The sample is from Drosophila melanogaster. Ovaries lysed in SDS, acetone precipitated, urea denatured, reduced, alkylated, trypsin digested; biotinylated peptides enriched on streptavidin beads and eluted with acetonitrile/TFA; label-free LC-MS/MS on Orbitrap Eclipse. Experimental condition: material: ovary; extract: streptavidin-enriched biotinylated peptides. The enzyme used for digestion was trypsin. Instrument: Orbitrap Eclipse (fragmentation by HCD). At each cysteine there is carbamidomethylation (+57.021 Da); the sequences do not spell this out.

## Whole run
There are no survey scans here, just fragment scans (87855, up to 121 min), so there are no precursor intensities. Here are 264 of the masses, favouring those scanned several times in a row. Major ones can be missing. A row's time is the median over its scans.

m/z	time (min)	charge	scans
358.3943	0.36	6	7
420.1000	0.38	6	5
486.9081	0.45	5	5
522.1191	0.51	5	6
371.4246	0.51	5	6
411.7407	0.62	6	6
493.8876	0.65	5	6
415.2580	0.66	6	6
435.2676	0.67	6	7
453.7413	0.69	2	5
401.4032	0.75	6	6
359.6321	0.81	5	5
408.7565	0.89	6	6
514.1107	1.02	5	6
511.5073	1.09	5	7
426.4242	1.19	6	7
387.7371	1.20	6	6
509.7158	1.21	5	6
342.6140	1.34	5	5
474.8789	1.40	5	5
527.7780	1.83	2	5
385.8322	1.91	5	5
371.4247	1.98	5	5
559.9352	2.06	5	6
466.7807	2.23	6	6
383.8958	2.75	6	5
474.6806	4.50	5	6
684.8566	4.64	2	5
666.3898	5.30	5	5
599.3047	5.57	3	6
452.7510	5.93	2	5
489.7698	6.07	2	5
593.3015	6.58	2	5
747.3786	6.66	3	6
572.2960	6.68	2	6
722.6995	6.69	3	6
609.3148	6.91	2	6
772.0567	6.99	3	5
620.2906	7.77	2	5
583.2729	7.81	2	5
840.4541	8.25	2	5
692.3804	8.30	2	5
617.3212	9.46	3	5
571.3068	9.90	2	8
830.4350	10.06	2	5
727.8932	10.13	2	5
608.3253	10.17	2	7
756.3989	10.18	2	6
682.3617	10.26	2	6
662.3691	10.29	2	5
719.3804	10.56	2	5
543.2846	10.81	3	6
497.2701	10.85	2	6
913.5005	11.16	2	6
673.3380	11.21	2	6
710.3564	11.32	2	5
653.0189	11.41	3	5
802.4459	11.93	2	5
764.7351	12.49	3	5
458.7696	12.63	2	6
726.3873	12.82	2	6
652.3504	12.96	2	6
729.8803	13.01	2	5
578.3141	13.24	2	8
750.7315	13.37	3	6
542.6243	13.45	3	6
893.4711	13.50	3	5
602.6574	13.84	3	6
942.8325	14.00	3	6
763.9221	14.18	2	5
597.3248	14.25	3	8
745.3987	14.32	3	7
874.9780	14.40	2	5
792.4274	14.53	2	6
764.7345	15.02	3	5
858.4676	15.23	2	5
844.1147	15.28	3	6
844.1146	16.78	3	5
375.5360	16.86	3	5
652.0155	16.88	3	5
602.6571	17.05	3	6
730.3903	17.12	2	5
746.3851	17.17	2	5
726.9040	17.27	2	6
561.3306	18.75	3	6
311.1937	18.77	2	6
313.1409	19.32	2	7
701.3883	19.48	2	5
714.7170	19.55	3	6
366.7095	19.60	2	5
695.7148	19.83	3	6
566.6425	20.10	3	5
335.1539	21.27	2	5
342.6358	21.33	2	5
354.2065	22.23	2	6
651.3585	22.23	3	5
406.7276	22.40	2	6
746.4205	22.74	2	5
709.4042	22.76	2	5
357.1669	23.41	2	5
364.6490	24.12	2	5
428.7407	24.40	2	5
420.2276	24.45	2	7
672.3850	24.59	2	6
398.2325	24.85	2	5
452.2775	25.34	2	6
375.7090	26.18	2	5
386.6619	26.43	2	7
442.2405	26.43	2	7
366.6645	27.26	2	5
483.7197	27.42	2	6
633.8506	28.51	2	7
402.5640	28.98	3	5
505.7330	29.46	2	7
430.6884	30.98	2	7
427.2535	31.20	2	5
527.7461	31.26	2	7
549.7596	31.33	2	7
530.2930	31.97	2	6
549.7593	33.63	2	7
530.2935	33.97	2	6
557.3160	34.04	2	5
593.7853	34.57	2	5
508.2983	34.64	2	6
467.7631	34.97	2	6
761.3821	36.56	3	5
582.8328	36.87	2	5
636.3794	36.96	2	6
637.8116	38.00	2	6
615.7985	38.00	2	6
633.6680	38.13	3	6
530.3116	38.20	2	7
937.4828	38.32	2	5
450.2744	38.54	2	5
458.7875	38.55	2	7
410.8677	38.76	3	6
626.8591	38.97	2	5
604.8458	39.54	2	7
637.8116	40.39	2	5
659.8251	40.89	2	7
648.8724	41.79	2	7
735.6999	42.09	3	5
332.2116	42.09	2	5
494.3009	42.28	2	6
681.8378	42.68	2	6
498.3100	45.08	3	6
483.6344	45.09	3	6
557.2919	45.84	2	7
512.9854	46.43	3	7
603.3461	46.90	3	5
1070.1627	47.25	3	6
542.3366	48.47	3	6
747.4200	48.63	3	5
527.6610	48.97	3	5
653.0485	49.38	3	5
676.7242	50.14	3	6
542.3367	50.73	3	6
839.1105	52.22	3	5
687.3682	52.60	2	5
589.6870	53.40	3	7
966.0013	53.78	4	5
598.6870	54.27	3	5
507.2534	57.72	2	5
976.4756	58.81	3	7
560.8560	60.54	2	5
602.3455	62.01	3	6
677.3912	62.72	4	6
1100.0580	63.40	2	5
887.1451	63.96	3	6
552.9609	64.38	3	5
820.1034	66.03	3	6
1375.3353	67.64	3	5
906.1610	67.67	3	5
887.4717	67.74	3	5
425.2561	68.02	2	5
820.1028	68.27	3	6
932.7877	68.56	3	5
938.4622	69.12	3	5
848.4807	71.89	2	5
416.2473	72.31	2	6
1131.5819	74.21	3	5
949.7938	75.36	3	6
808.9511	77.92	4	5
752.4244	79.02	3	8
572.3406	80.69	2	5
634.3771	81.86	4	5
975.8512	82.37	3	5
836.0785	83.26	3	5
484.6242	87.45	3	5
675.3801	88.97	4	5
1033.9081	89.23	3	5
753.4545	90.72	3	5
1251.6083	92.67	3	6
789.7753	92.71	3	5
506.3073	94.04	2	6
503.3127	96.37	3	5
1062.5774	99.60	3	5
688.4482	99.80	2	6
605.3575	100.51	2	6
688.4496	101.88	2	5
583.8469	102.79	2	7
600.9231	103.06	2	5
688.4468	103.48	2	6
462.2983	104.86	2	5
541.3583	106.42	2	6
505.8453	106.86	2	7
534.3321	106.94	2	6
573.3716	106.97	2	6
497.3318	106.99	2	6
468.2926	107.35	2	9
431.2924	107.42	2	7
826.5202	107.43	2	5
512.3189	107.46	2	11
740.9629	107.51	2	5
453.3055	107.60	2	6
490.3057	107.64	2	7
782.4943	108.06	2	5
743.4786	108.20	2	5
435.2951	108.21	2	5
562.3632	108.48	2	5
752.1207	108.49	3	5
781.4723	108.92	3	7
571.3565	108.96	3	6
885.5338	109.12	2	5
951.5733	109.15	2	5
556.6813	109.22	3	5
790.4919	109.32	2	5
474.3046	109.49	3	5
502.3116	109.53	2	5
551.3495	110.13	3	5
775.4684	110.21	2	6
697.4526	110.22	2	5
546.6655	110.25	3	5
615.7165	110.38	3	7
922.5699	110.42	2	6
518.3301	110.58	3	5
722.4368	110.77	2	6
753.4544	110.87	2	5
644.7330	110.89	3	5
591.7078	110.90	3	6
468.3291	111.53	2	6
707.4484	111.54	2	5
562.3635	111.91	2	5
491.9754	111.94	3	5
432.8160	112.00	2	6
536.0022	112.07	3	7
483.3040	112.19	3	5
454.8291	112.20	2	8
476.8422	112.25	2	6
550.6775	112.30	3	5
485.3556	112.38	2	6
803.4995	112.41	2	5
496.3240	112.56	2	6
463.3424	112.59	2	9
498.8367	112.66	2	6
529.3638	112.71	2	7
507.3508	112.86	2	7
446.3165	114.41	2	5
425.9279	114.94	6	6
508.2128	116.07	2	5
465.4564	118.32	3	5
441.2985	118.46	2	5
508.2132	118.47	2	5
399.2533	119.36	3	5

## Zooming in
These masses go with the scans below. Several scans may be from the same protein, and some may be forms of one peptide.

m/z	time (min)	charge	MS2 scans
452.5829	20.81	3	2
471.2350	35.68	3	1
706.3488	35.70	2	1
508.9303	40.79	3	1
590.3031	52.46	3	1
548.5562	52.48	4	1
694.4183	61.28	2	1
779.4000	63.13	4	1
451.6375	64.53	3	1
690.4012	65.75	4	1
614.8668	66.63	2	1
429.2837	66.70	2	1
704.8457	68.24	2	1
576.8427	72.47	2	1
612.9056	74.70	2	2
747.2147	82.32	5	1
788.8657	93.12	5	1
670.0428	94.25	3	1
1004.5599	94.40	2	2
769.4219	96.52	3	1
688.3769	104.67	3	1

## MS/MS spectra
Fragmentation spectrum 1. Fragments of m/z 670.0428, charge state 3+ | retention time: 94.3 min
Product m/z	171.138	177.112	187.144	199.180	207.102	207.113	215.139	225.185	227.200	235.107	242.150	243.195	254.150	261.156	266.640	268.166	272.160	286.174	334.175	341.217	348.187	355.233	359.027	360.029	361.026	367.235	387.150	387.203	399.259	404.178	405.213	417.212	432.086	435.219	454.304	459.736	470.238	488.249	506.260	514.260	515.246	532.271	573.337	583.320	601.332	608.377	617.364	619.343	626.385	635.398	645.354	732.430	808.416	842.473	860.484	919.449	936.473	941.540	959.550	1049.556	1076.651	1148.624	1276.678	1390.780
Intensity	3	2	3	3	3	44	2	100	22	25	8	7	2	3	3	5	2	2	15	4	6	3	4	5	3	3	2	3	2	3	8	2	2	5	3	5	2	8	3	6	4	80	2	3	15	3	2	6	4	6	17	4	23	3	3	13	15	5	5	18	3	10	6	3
Ranked matches:
- SFVATIIQVLQYLPSSNK	0.99
Source protein: Ectopic P granules protein 5 homolog (Epg5, Q9VE34)
What each peak is: 187.144 (int TI-CO), 207.113 (a_2), 215.139 (int TI), 235.107 (b_2), 242.150 (int IQ), 254.150 (int VAT-H2O), 261.156 (y_2), 266.640 (y_5++), 268.166 (int ATI-H2O), 272.160 (int VAT), 286.174 (int ATI), 334.175 (b_3), 341.217 (int IQV), 348.187 (y_3), 355.233 (int IIQ), 387.203 (b_4-H2O), 399.259 (int ATII), 405.213 (b_4), 417.212 (y_4-H2O), 435.219 (y_4), 454.304 (int IIQV), 459.736 (y_8-H2O++), 488.249 (b_5-H2O), 506.260 (b_5), 514.260 (y_5-H2O), 515.246 (y_5-NH3), 532.271 (y_5), 601.332 (b_6-H2O), 619.343 (b_6), 645.354 (y_6), 732.430 (b_7), 808.416 (y_7), 842.473 (b_8-H2O), 860.484 (b_8), 919.449 (y_8-NH3), 936.473 (y_8), 941.540 (b_9-H2O), 959.550 (b_9), 1049.556 (y_9), 1148.624 (y_10), 1276.678 (y_11)

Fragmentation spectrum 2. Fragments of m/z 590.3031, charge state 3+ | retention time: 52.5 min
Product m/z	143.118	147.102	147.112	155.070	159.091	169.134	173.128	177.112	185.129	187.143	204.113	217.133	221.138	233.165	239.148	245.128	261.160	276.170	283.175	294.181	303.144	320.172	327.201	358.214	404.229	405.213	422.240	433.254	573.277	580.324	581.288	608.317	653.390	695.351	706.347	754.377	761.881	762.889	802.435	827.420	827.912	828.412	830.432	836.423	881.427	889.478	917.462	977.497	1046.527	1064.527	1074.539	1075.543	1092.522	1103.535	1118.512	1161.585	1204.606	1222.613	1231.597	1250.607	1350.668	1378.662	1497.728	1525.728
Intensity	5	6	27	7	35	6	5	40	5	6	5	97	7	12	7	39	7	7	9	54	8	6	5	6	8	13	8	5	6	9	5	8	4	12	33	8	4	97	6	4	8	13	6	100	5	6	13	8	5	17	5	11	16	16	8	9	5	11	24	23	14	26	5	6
Ranked matches:
- PFLYRPNWSWQFK	0.99
Source protein: Glutamine-dependent NAD(+) synthetase (Nadsyn, Q9VYA0)
What each peak is: 147.112 (y_1), 159.091 (imm. W), 217.133 (a_2), 233.165 (int FL-CO), 245.128 (b_2), 261.160 (int FL), 276.170 (y_2-H2O), 294.181 (y_2), 320.172 (int YR), 358.214 (b_3), 404.229 (y_3-H2O), 405.213 (y_3-NH3), 422.240 (y_3), 433.254 (int LYR), 580.324 (int FLYR), 581.288 (b_9++), 608.317 (y_4), 695.351 (y_5), 706.347 (y_10++), 754.377 (y_11-NH3++), 762.889 (y_11++), 827.420 (y_12-H2O++), 827.912 (y_12-NH3++), 828.412 (y_12-NH3++ iso1), 836.423 (y_12++), 881.427 (y_6), 1074.539 (b_8), 1092.522 (y_8), 1161.585 (b_9), 1231.597 (y_9-NH3)

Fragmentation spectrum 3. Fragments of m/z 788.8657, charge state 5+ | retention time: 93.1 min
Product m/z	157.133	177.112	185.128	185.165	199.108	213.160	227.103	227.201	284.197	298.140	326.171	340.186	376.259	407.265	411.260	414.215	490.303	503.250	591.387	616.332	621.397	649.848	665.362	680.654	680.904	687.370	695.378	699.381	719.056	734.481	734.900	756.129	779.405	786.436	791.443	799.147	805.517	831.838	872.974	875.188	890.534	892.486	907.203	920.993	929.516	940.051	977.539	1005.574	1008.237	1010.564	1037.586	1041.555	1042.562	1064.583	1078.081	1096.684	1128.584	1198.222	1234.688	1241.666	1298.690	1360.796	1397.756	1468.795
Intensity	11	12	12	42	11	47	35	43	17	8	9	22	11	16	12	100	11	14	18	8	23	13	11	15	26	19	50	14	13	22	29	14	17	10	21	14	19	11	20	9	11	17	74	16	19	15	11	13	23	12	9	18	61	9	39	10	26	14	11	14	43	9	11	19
Ranked matches:
- LAPPLVTLLSSEPEVQYVALRNINLIVQKRPDILK	0.60
Source protein: AP complex subunit beta (AP-1-2beta, Q24253), if the peptide is right
What each peak is: 157.133 (a_2), 185.128 (b_2), 490.303 (y_8-H2O++), 591.387 (b_6), 756.129 (y_19+++), 805.517 (b_8), 831.838 (y_21+++), 907.203 (y_23+++), 1008.237 (y_26+++), 1096.684 (y_9)
Probable co-eluting peptide: IVAPELYIAVGISGAIQHLAGM[+15.9949]K, charge 3, m/z 789.77; its peaks: 213.160 (b_2), 284.197 (b_3), 786.436 (b_7), 1041.555 (y_10), 1128.584 (y_11), 1241.666 (y_12), 1298.690 (y_13), 1397.756 (y_14), 1468.795 (y_15)

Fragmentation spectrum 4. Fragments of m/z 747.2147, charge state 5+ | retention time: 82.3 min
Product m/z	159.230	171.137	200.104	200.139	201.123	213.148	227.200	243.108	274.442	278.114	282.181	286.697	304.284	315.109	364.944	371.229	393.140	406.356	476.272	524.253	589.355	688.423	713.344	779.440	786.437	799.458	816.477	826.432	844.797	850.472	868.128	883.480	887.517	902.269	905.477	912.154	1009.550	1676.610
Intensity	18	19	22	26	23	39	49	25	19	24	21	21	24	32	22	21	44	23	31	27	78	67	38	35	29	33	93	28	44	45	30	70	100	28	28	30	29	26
Ranked matches:
- YNDPIYVKLEKLDIMIRLANQSNIAQVLSELK	0.60
Source protein: AP complex subunit beta (AP-1-2beta, Q24253), if the peptide is right
What each peak is: 278.114 (b_2), 371.229 (y_3-H2O), 393.140 (b_3), 476.272 (y_4), 589.355 (y_5), 688.423 (y_6), 799.458 (y_7-NH3), 816.477 (y_7), 887.517 (y_8)

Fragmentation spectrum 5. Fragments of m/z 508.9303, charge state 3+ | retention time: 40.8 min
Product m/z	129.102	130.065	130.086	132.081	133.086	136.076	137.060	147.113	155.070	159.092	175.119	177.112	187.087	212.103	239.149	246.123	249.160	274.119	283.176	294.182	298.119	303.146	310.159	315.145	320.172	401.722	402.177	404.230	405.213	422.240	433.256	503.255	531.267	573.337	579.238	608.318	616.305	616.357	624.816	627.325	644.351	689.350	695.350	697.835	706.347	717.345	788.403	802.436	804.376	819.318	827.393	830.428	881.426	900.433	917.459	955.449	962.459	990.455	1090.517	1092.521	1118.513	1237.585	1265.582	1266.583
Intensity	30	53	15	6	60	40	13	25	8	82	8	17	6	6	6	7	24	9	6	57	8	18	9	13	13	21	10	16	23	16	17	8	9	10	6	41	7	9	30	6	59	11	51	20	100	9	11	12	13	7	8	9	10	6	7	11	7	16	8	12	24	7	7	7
Relative to scan 2, this peptide measures about 244.12 Da lighter. Recurring here: scan 2's y_1, y_2, y_3, y_4, y_5, y_6, y_8 and y_10++. Moved by the same mass: scan 2's b_8 to 830.428 (b_6 here), b_9 to 917.459 (b_7 here).
Ranked matches:
- LYRPNWSWQFK	0.99
Source protein: Glutamine-dependent NAD(+) synthetase (Nadsyn, Q9VYA0)
What each peak is: 129.102 (y_1-H2O), 130.086 (y_1-NH3), 136.076 (imm. Y), 147.113 (y_1), 159.092 (imm. W), 212.103 (int PN), 246.123 (int WS-CO), 249.160 (a_2), 274.119 (int WS), 294.182 (y_2), 315.145 (int WQ), 320.172 (int YR), 402.177 (int SWQ), 404.230 (y_3-H2O), 405.213 (y_3-NH3), 422.240 (y_3), 433.256 (b_3), 503.255 (precursor-NH3+++), 531.267 (int YRPN), 608.318 (y_4), 616.305 (b_9++), 616.357 (a_5), 624.816 (y_9++), 627.325 (b_5-NH3), 644.351 (b_5), 695.350 (y_5), 697.835 (y_10-NH3++), 706.347 (y_10++), 802.436 (a_6), 830.428 (b_6), 881.426 (y_6), 900.433 (b_7-NH3), 917.459 (b_7), 1092.521 (y_8)

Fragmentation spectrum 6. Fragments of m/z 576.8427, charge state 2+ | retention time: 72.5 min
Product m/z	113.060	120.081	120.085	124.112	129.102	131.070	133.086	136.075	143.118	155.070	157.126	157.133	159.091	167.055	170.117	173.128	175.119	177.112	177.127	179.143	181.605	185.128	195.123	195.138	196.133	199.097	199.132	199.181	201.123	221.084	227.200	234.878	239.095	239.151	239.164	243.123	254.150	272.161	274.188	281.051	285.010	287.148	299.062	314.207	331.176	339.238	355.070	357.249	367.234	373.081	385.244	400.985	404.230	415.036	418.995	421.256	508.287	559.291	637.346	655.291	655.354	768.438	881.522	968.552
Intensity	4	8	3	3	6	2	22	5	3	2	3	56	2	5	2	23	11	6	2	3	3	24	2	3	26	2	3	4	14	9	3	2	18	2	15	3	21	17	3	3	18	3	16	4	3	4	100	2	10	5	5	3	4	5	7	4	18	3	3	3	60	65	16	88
Ranked matches:
- AISILFSFVR	0.99
Source protein: Ectopic P granules protein 5 homolog (Epg5, Q9VE34)
What each peak is: 120.081 (imm. F), 157.133 (a_2), 173.128 (int IS-CO), 175.119 (y_1), 185.128 (b_2), 201.123 (int IS), 254.150 (b_3-H2O), 272.161 (b_3), 274.188 (y_2), 314.207 (int ISI), 357.249 (a_4), 367.234 (b_4-H2O), 385.244 (b_4), 404.230 (y_3-NH3), 421.256 (y_3), 508.287 (y_4), 637.346 (y_5-H2O), 655.354 (y_5), 768.438 (y_6), 881.522 (y_7), 968.552 (y_8)

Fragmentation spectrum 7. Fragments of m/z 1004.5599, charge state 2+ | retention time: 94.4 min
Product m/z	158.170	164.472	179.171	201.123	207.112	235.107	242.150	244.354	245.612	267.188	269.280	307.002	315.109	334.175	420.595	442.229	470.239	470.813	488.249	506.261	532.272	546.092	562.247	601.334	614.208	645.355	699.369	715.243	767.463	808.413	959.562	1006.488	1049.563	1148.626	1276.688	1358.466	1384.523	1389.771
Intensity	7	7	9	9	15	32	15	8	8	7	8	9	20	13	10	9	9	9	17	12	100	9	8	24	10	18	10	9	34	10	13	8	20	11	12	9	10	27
Same neutral mass as scan 1, in a different charge state and at about the same time. Shared peaks include that scan's b_5, b_9, y_5, y_6, y_7, y_9, y_10 and y_11.
Ranked matches:
- SFVATIIQVLQYLPSSNK	0.99
Source protein: Ectopic P granules protein 5 homolog (Epg5, Q9VE34)
What each peak is: 207.112 (a_2), 235.107 (b_2), 242.150 (int IQ), 334.175 (b_3), 488.249 (b_5-H2O), 506.261 (b_5), 532.272 (y_5), 601.334 (b_6-H2O), 645.355 (y_6), 808.413 (y_7), 959.562 (b_9), 1049.563 (y_9), 1148.626 (y_10), 1276.688 (y_11), 1389.771 (y_12)

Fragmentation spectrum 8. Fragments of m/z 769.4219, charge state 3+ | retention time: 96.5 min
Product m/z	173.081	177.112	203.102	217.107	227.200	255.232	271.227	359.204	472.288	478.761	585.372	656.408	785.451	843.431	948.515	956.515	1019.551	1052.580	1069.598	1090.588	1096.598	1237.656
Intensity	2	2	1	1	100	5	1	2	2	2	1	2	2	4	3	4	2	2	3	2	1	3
Ranked matches:
- SRSVEVANIIFAAYEAIIRSP	0.99
Source protein: AP complex subunit beta (AP-1-2beta, Q24253)
What each peak is: 203.102 (y_2), 359.204 (y_3), 472.288 (y_4), 478.761 (b_9++), 585.372 (y_5), 656.408 (y_6), 785.451 (y_7), 843.431 (b_8), 948.515 (y_8), 956.515 (b_9), 1019.551 (y_9), 1052.580 (b_19++), 1069.598 (b_10), 1090.588 (y_10), 1237.656 (y_11)

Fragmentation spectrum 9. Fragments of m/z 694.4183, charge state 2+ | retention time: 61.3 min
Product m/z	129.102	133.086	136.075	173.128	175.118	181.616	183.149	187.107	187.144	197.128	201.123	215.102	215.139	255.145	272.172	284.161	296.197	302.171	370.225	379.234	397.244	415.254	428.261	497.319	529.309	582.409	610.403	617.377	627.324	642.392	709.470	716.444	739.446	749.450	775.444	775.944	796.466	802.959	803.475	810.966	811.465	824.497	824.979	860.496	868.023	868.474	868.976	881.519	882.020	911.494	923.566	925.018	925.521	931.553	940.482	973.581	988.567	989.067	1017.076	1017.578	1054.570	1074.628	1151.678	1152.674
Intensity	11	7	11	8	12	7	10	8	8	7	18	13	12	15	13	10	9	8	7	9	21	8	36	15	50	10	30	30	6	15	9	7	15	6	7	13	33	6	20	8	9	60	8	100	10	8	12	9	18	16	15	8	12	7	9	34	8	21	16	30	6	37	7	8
Ranked matches:
- ISITLGSVPFVVR	0.99
Source protein: RE41154p1 (Dmel\CG17508, A1Z6G4)
What each peak is: 173.128 (a_2), 175.118 (y_1), 201.123 (b_2), 284.161 (int SVP), 296.197 (b_3-H2O), 302.171 (int SIT), 397.244 (b_4-H2O), 415.254 (b_4), 529.309 (y_10-NH3++), 617.377 (y_5), 716.444 (y_6), 803.475 (y_7), 860.496 (y_8), 973.581 (y_9), 1074.628 (y_10)
Probable co-eluting peptide: GRLVAIVDVIDQNRVLVDGPLTGVPR, charge 4, m/z 693.65; its peaks: 272.172 (y_2), 428.261 (y_4), 497.319 (b_5), 610.403 (b_6), 642.392 (y_6), 709.470 (b_7), 739.446 (y_7), 796.466 (y_8), 824.497 (b_8), 911.494 (y_9), 923.566 (b_9), 1151.678 (b_11)

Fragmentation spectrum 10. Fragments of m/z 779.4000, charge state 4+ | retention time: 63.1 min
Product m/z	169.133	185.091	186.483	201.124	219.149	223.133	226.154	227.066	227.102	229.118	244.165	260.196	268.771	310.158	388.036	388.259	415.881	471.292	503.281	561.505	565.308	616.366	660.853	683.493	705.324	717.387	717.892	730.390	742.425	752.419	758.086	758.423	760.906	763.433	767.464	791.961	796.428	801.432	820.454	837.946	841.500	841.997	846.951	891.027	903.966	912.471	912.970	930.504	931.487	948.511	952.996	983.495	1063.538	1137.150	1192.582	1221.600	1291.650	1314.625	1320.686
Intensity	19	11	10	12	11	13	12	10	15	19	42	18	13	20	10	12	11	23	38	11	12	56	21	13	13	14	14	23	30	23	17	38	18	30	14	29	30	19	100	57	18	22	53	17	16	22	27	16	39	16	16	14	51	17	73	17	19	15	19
Ranked matches:
- KTAAVCVAKLYDISATMVEDQGFLDQLK	0.99
Source protein: AP complex subunit beta (AP-1-2beta, Q24253)
What each peak is: 201.124 (int IS), 229.118 (int DI), 260.196 (y_2), 388.259 (y_3), 471.292 (b_5), 503.281 (y_4), 616.366 (y_5), 660.853 (b_12++), 717.387 (b_13++), 717.892 (b_13++ iso1), 730.390 (b_7), 760.906 (b_14++), 763.433 (y_6), 796.428 (b_15++), 801.432 (b_8), 820.454 (y_7), 837.946 (b_16-H2O++), 846.951 (b_16++), 903.966 (b_17-NH3++), 912.471 (b_17++), 912.970 (b_17++ iso1), 930.504 (y_8-H2O), 931.487 (y_8-NH3), 948.511 (y_8), 952.996 (b_18-H2O++), 1063.538 (y_9), 1192.582 (y_10), 1291.650 (y_11), 1320.686 (b_12)

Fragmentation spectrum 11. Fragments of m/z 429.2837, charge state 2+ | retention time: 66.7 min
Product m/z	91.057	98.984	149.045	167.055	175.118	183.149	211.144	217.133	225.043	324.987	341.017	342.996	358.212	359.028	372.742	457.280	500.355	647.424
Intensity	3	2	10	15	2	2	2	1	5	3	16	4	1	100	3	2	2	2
Ranked matches:
- LPFVLIR	0.90
Source protein: BcDNA.GH08860 (Tps1, Q9Y119)
What each peak is: 175.118 (y_1), 183.149 (a_2), 211.144 (b_2), 358.212 (b_3), 372.742 (y_6++), 457.280 (b_4), 500.355 (y_4), 647.424 (y_5)

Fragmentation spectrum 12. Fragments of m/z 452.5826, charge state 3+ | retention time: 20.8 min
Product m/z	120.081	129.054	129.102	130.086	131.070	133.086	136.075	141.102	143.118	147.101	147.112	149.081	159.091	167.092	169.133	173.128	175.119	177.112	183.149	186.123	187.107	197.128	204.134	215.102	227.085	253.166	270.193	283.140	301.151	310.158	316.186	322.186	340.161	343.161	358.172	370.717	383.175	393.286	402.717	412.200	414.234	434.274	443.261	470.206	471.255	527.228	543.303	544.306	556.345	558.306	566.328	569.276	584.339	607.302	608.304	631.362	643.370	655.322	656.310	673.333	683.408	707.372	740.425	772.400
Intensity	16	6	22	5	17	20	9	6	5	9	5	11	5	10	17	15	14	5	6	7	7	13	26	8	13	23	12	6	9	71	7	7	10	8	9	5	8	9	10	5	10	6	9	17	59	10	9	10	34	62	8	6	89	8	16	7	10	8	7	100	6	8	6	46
Ranked matches:
- KGDLGIVDK[+226.0776]GK	0.90
Source protein: 3'(2'),5'-bisphosphate nucleotidase 1 (Dmel\CG7789, Q9VAG9)
What each peak is: 129.102 (y_1-H2O), 130.086 (y_1-NH3), 147.112 (y_1), 186.123 (b_2), 187.107 (y_2-NH3), 204.134 (y_2), 215.102 (int VD), 283.140 (b_3-H2O), 301.151 (b_3), 343.161 (int GDLG), 412.200 (int K[+226.0776]G), 414.234 (b_4), 443.261 (a_5), 470.206 (int DK[+226.0776]), 471.255 (b_5), 527.228 (int DK[+226.0776]G), 556.345 (a_6), 558.306 (y_3), 566.328 (b_6-H2O), 569.276 (int VDK[+226.0776]), 584.339 (b_6), 655.322 (y_4-H2O), 656.310 (y_4-NH3), 673.333 (y_4), 683.408 (b_7), 772.400 (y_5)

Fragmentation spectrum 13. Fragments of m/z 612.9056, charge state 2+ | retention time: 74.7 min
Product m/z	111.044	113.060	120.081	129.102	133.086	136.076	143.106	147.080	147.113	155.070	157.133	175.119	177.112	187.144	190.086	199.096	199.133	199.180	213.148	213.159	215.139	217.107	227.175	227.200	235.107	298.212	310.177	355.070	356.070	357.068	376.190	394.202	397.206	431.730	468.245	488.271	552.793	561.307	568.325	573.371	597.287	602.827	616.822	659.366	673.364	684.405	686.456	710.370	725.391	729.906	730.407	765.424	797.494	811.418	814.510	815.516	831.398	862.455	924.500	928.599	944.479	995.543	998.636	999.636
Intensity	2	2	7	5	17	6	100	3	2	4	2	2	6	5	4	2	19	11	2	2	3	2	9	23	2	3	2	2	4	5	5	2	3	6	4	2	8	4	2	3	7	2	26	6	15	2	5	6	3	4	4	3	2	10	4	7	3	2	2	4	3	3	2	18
Ranked matches:
- LIALQLLLATR	0.90
Source protein: Ectopic P granules protein 5 homolog (Epg5, Q9VE34)
What each peak is: 175.119 (y_1), 199.180 (a_2), 227.175 (b_2), 298.212 (b_3), 573.371 (y_5), 686.456 (y_6), 797.494 (y_7-NH3), 814.510 (y_7), 998.636 (y_9)

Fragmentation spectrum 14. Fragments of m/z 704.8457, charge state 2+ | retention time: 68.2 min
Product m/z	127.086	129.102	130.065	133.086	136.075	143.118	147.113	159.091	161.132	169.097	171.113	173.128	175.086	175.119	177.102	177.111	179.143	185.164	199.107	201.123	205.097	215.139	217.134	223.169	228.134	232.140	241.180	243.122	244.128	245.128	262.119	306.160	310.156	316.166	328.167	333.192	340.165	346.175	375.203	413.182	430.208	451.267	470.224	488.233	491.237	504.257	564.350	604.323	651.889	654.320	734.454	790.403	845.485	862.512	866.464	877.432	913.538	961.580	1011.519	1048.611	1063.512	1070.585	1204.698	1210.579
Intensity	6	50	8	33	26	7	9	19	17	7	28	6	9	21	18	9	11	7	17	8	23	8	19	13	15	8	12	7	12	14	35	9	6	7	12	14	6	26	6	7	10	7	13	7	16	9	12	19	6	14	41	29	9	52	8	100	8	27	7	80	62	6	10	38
Ranked matches:
- TPFWSWLQMGR	0.99
Source protein: Dolichyl-phosphate beta-glucosyltransferase (wol, Q9VLQ1)
What each peak is: 159.091 (imm. W), 171.113 (a_2), 175.119 (y_1), 199.107 (b_2), 232.140 (y_2), 328.167 (b_3-H2O), 346.175 (b_3), 430.208 (int LQMG), 491.237 (y_4), 604.323 (y_5), 654.320 (y_10++), 790.403 (y_6), 877.432 (y_7), 1063.512 (y_8), 1210.579 (y_9)

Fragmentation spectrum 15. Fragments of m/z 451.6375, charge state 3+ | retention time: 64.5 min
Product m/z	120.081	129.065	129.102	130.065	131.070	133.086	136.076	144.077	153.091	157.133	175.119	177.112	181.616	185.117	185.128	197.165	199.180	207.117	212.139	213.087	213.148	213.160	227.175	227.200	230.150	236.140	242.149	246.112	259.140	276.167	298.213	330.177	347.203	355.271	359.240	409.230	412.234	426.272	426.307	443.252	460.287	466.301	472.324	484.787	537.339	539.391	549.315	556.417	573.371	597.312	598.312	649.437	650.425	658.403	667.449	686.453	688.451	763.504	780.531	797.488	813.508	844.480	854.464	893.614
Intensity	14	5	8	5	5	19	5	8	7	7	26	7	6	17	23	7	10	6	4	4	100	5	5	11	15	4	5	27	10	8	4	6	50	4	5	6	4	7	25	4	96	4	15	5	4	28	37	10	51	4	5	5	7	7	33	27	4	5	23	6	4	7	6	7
Relative to scan 13, this peptide measures about 128.09 Da heavier. Recurring here: that scan's y_1, y_5 and y_6. Shifted by that mass: scan 13's b_2 to 355.271 (b_3 here), b_3 to 426.307 (b_4 here).
Ranked matches:
- KLIALQLLLATR	0.99
Source protein: Ectopic P granules protein 5 homolog (Epg5, Q9VE34)
What each peak is: 157.133 (int IA-CO), 175.119 (y_1), 185.128 (int IA), 199.180 (int LI-CO), 227.175 (int LI), 242.149 (int LQ), 259.140 (y_2-NH3), 276.167 (y_2), 298.213 (int LIA), 330.177 (y_3-NH3), 347.203 (y_3), 355.271 (b_3), 426.272 (int IALQ), 426.307 (b_4), 460.287 (y_4), 539.391 (b_5), 573.371 (y_5), 649.437 (b_6-H2O), 650.425 (b_6-NH3), 667.449 (b_6), 686.453 (y_6), 763.504 (b_7-NH3), 780.531 (b_7), 797.488 (y_7-NH3), 893.614 (b_8)

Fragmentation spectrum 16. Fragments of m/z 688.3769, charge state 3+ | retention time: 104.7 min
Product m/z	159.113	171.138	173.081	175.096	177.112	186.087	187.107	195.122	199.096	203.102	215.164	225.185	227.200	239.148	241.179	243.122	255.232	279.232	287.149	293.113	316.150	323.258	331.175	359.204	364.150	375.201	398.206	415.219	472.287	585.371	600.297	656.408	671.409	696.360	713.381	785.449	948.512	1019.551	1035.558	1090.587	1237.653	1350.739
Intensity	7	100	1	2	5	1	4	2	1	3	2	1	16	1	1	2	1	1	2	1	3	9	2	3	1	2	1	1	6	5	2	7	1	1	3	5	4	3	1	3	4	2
Compared with scan 8, this peptide measures about 243.14 Da lighter. The peaks in common include that scan's y_4, y_5, y_6, y_7, y_8, y_9, y_10 and y_11. Shifted by that mass: scan 8's b_8 to 600.297 (b_6 here), b_9 to 713.381 (b_7 here).
Ranked matches:
- SVEVANIIFAAYEAIIRSP	0.99
Source protein: AP complex subunit beta (AP-1-2beta, Q24253)
What each peak is: 159.113 (a_2), 187.107 (b_2), 203.102 (y_2), 316.150 (b_3), 359.204 (y_3), 364.150 (int AYE), 415.219 (b_4), 472.287 (y_4), 585.371 (y_5), 600.297 (b_6), 656.408 (y_6), 696.360 (b_7-NH3), 713.381 (b_7), 785.449 (y_7), 948.512 (y_8), 1019.551 (y_9), 1090.587 (y_10), 1237.653 (y_11), 1350.739 (y_12)

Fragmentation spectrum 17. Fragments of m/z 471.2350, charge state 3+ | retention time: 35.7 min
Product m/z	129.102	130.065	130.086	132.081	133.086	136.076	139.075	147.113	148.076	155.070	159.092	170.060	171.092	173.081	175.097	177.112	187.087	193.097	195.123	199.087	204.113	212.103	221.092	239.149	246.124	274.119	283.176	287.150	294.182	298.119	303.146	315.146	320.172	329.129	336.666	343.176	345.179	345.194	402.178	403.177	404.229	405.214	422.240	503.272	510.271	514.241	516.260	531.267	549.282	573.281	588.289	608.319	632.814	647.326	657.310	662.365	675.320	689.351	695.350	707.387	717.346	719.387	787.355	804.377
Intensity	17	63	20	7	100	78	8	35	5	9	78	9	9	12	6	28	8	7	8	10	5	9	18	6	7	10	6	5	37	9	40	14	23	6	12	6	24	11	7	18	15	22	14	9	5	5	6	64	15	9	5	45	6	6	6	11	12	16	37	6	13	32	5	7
Relative to scan 5, the neutral mass is about 113.09 Da lighter. Shared peaks include scan 5's y_1, y_2, y_3, y_4 and y_5. Shifted by that mass: scan 5's b_3 to 320.172 (b_2 here), b_5 to 531.267 (b_4 here), b_6 to 717.346 (b_5 here), b_7 to 804.377 (b_6 here).
Ranked matches:
- YRPNWSWQFK	0.99
Source protein: Glutamine-dependent NAD(+) synthetase (Nadsyn, Q9VYA0)
What each peak is: 129.102 (y_1-H2O), 130.086 (y_1-NH3), 136.076 (imm. Y), 147.113 (y_1), 159.092 (imm. W), 212.103 (int PN), 246.124 (int WS-CO), 274.119 (int WS), 287.150 (int WQ-CO), 294.182 (y_2), 303.146 (b_2-NH3), 315.146 (int WQ), 320.172 (b_2), 402.178 (int SWQ), 404.229 (y_3-H2O), 405.214 (y_3-NH3), 422.240 (y_3), 503.272 (a_4), 514.241 (b_4-NH3), 531.267 (b_4), 608.319 (y_4), 689.351 (a_5), 695.350 (y_5), 717.346 (b_5), 787.355 (b_6-NH3), 804.377 (b_6)

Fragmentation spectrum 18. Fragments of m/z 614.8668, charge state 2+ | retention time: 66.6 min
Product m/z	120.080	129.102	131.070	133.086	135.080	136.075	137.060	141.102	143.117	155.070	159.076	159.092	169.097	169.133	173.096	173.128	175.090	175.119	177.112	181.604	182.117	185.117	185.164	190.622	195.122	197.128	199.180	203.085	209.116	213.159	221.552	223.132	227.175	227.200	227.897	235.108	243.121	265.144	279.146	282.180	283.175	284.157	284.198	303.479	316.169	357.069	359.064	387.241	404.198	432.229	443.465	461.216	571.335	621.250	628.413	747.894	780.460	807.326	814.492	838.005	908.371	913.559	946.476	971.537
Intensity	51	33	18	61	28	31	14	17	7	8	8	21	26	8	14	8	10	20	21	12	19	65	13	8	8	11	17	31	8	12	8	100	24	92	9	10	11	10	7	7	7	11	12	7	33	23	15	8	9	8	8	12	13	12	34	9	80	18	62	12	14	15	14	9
Ranked matches:
- MALVWGVIIAR	0.98
Source protein: Ectopic P granules protein 5 homolog (Epg5, Q9VE34)
What each peak is: 159.092 (imm. W), 175.090 (a_2), 175.119 (y_1), 203.085 (b_2), 316.169 (b_3), 628.413 (y_6), 814.492 (y_7), 913.559 (y_8)
Probable co-eluting peptide: LIVLDFYATWCGPCK, charge 3, m/z 614.97; its peaks: 227.175 (b_2), 404.198 (y_3), 461.216 (y_4), 621.250 (y_5), 807.326 (y_6), 908.371 (y_7)

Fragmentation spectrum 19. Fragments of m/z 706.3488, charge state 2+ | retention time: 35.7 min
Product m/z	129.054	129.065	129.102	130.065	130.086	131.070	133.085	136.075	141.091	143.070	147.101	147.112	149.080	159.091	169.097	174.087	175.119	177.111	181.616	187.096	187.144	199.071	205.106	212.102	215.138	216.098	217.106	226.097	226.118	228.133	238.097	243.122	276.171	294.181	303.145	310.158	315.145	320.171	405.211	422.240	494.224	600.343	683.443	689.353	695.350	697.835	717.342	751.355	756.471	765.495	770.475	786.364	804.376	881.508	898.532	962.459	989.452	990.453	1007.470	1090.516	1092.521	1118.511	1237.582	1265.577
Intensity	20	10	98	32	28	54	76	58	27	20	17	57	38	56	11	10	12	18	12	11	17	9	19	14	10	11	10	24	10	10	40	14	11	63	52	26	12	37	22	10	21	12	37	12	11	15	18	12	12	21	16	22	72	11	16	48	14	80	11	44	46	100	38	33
Same neutral mass as scan 17, in a different charge state and at about the same time. Recurring here: that scan's b_2, b_5, b_6, y_1, y_2, y_3 and y_5.
Ranked matches:
- YRPNWSWQFK	0.99
Source protein: Glutamine-dependent NAD(+) synthetase (Nadsyn, Q9VYA0)
What each peak is: 129.102 (y_1-H2O), 130.086 (y_1-NH3), 136.075 (imm. Y), 147.112 (y_1), 159.091 (imm. W), 212.102 (int PN), 276.171 (y_2-H2O), 294.181 (y_2), 303.145 (b_2-NH3), 315.145 (int WQ), 320.171 (b_2), 405.211 (y_3-NH3), 422.240 (y_3), 689.353 (a_5), 695.350 (y_5), 697.835 (precursor-NH3++), 717.342 (b_5), 786.364 (b_6-H2O), 804.376 (b_6), 962.459 (a_7), 990.453 (b_7), 1090.516 (a_8), 1092.521 (y_8), 1118.511 (b_8), 1237.582 (a_9), 1265.577 (b_9)

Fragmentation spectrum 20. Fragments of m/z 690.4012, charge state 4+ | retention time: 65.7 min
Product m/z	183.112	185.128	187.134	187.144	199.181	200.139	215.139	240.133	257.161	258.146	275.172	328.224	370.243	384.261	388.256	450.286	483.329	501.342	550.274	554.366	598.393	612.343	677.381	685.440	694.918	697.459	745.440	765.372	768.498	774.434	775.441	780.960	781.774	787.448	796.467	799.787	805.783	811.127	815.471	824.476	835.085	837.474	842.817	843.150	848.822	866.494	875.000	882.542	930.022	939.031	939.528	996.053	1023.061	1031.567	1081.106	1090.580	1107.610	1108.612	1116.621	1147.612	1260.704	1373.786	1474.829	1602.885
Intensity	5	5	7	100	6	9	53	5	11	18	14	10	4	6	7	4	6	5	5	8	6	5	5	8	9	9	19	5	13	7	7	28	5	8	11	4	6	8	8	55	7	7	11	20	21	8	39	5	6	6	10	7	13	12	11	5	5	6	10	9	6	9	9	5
Ranked matches:
- TLLAKAVANQTSATFLRVVGSELIQK	0.99
Source protein: 26S proteasome regulatory subunit 4 (Rpt2, P48601)
What each peak is: 185.128 (int LA), 187.144 (a_2), 200.139 (int AK), 215.139 (b_2), 257.161 (y_2-H2O), 258.146 (y_2-NH3), 275.172 (y_2), 328.224 (b_3), 370.243 (y_3-H2O), 384.261 (int LAKA), 388.256 (y_3), 483.329 (y_4-H2O), 501.342 (y_4), 598.393 (b_6), 694.918 (y_12++), 697.459 (b_7), 745.440 (y_13++), 768.498 (b_8), 774.434 (y_7), 780.960 (y_14++), 787.448 (y_22+++), 811.127 (y_23+++), 815.471 (y_15-H2O++), 824.476 (y_15++), 848.822 (y_24+++), 866.494 (y_16-NH3++), 875.000 (y_16++), 882.542 (b_9), 930.022 (y_17-H2O++), 939.031 (y_17++), 939.528 (y_17++ iso1), 996.053 (y_18++), 1023.061 (y_19-NH3++), 1031.567 (y_19++), 1081.106 (y_20++), 1107.610 (y_21-H2O++), 1116.621 (y_21++)

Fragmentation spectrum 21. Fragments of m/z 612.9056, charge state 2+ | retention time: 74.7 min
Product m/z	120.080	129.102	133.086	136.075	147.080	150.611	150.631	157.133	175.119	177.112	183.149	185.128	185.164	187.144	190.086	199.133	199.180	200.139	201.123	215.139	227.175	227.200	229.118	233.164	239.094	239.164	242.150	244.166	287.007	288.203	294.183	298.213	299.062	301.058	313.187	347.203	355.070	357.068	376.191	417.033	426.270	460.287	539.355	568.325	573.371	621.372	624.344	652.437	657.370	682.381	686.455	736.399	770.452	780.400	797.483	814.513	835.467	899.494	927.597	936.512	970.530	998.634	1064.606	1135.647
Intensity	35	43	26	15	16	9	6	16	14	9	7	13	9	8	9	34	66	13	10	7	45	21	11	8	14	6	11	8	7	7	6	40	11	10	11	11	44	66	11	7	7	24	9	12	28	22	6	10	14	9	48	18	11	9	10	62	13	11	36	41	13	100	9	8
Same precursor as scan 13 and at about the same time. Recurring here: that scan's b_2, b_3, y_1, y_5, y_6, y_7 and y_9.
Ranked matches:
- LIALQLLLATR	0.99
Source protein: Ectopic P granules protein 5 homolog (Epg5, Q9VE34)
What each peak is: 157.133 (int IA-CO), 175.119 (y_1), 185.128 (int IA), 199.180 (a_2), 227.175 (b_2), 242.150 (int LQ), 298.213 (b_3), 313.187 (int ALQ), 347.203 (y_3), 426.270 (int IALQ), 460.287 (y_4), 539.355 (b_5), 573.371 (y_5), 652.437 (b_6), 686.455 (y_6), 797.483 (y_7-NH3), 814.513 (y_7), 927.597 (y_8), 998.634 (y_9)
Probable co-eluting peptide: KWQTLIEAIVEAKTVDGYLLR, charge 4, m/z 612.35; its peaks: 288.203 (y_2), 621.372 (y_5), 657.370 (b_5), 736.399 (y_6), 770.452 (b_6), 835.467 (y_7), 899.494 (b_7), 936.512 (y_8), 970.530 (b_8), 1064.606 (y_9), 1135.647 (y_10)

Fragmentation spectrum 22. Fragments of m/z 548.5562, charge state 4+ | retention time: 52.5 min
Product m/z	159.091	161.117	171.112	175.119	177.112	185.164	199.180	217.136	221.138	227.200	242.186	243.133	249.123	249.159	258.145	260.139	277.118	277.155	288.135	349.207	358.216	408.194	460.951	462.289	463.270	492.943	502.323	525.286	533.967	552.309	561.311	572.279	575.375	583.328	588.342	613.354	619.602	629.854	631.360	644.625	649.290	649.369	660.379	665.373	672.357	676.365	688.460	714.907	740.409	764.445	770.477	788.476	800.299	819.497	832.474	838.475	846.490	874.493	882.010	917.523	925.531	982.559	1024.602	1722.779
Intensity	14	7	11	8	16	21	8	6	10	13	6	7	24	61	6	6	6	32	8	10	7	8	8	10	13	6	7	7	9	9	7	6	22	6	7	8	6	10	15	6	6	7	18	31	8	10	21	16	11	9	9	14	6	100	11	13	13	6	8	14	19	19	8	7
Ranked matches:
- VATGSTFVVAYAVHKVFAPAR	0.99
Source protein: RE41154p1 (Dmel\CG17508, A1Z6G4)
What each peak is: 171.112 (b_2), 175.119 (y_1), 463.270 (y_8++), 561.311 (y_5), 629.854 (y_11++), 660.379 (y_6), 665.373 (y_12++), 714.907 (y_13++), 764.445 (y_14++), 788.476 (y_7), 925.531 (y_8), 1024.602 (y_9)

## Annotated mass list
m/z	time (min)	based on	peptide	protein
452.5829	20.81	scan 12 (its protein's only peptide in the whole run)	KGDLGIVDK[+226.0776]GK	3'(2'),5'-bisphosphate nucleotidase 1 (Q9VAG9) (rests on one peptide)
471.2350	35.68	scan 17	YRPNWSWQFK	Nadsyn
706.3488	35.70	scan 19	YRPNWSWQFK	Nadsyn
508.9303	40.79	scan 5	LYRPNWSWQFK	Nadsyn
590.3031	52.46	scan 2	PFLYRPNWSWQFK	Nadsyn
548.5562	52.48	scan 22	VATGSTFVVAYAVHKVFAPAR	RE41154p1 (A1Z6G4)
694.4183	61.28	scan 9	ISITLGSVPFVVR	RE41154p1 (A1Z6G4)
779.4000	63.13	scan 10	KTAAVCVAKLYDISATMVEDQGFLDQLK	AP-1-2beta
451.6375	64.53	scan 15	KLIALQLLLATR	Epg5
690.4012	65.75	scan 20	TLLAKAVANQTSATFLRVVGSELIQK	Rpt2
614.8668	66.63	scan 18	MALVWGVIIAR	Epg5
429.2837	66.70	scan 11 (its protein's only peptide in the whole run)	LPFVLIR	Tps1 (rests on one peptide)
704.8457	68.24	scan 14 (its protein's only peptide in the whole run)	TPFWSWLQMGR	wol (rests on one peptide)
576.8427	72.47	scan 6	AISILFSFVR	Epg5
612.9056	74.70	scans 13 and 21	LIALQLLLATR	Epg5
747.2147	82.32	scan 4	YNDPIYVKLEKLDIMIRLANQSNIAQVLSELK (uncertain)	AP-1-2beta, if the peptide is right
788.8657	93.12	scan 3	LAPPLVTLLSSEPEVQYVALRNINLIVQKRPDILK (uncertain)	AP-1-2beta, if the peptide is right
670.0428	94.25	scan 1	SFVATIIQVLQYLPSSNK	Epg5
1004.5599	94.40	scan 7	SFVATIIQVLQYLPSSNK	Epg5
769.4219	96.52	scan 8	SRSVEVANIIFAAYEAIIRSP	AP-1-2beta
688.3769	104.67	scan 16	SVEVANIIFAAYEAIIRSP	AP-1-2beta

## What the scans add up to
- Scans 1, 6, 7, 13, 15, 18 and 21: 5 peptides of Ectopic P granules protein 5 homolog (Epg5, Q9VE34). These scans cover residues 332-341, 359-370, 1876-1893 and 2292-2302 of its 2455 residues.
- Scans 2, 5, 17 and 19: 3 peptides of Glutamine-dependent NAD(+) synthetase (Nadsyn, Q9VYA0). These scans cover residues 674-686 of its 787 residues.
- Scans 8, 10 and 16: 3 peptides of AP complex subunit beta (AP-1-2beta, Q24253). These scans cover residues 139-166 and 901-921 of its 921 residues. Scans 3 and 4 may belong here too.
- Scans 9 and 22: 2 peptides of RE41154p1 (Dmel\CG17508, A1Z6G4). These scans cover residues 273-306 of its 321 residues.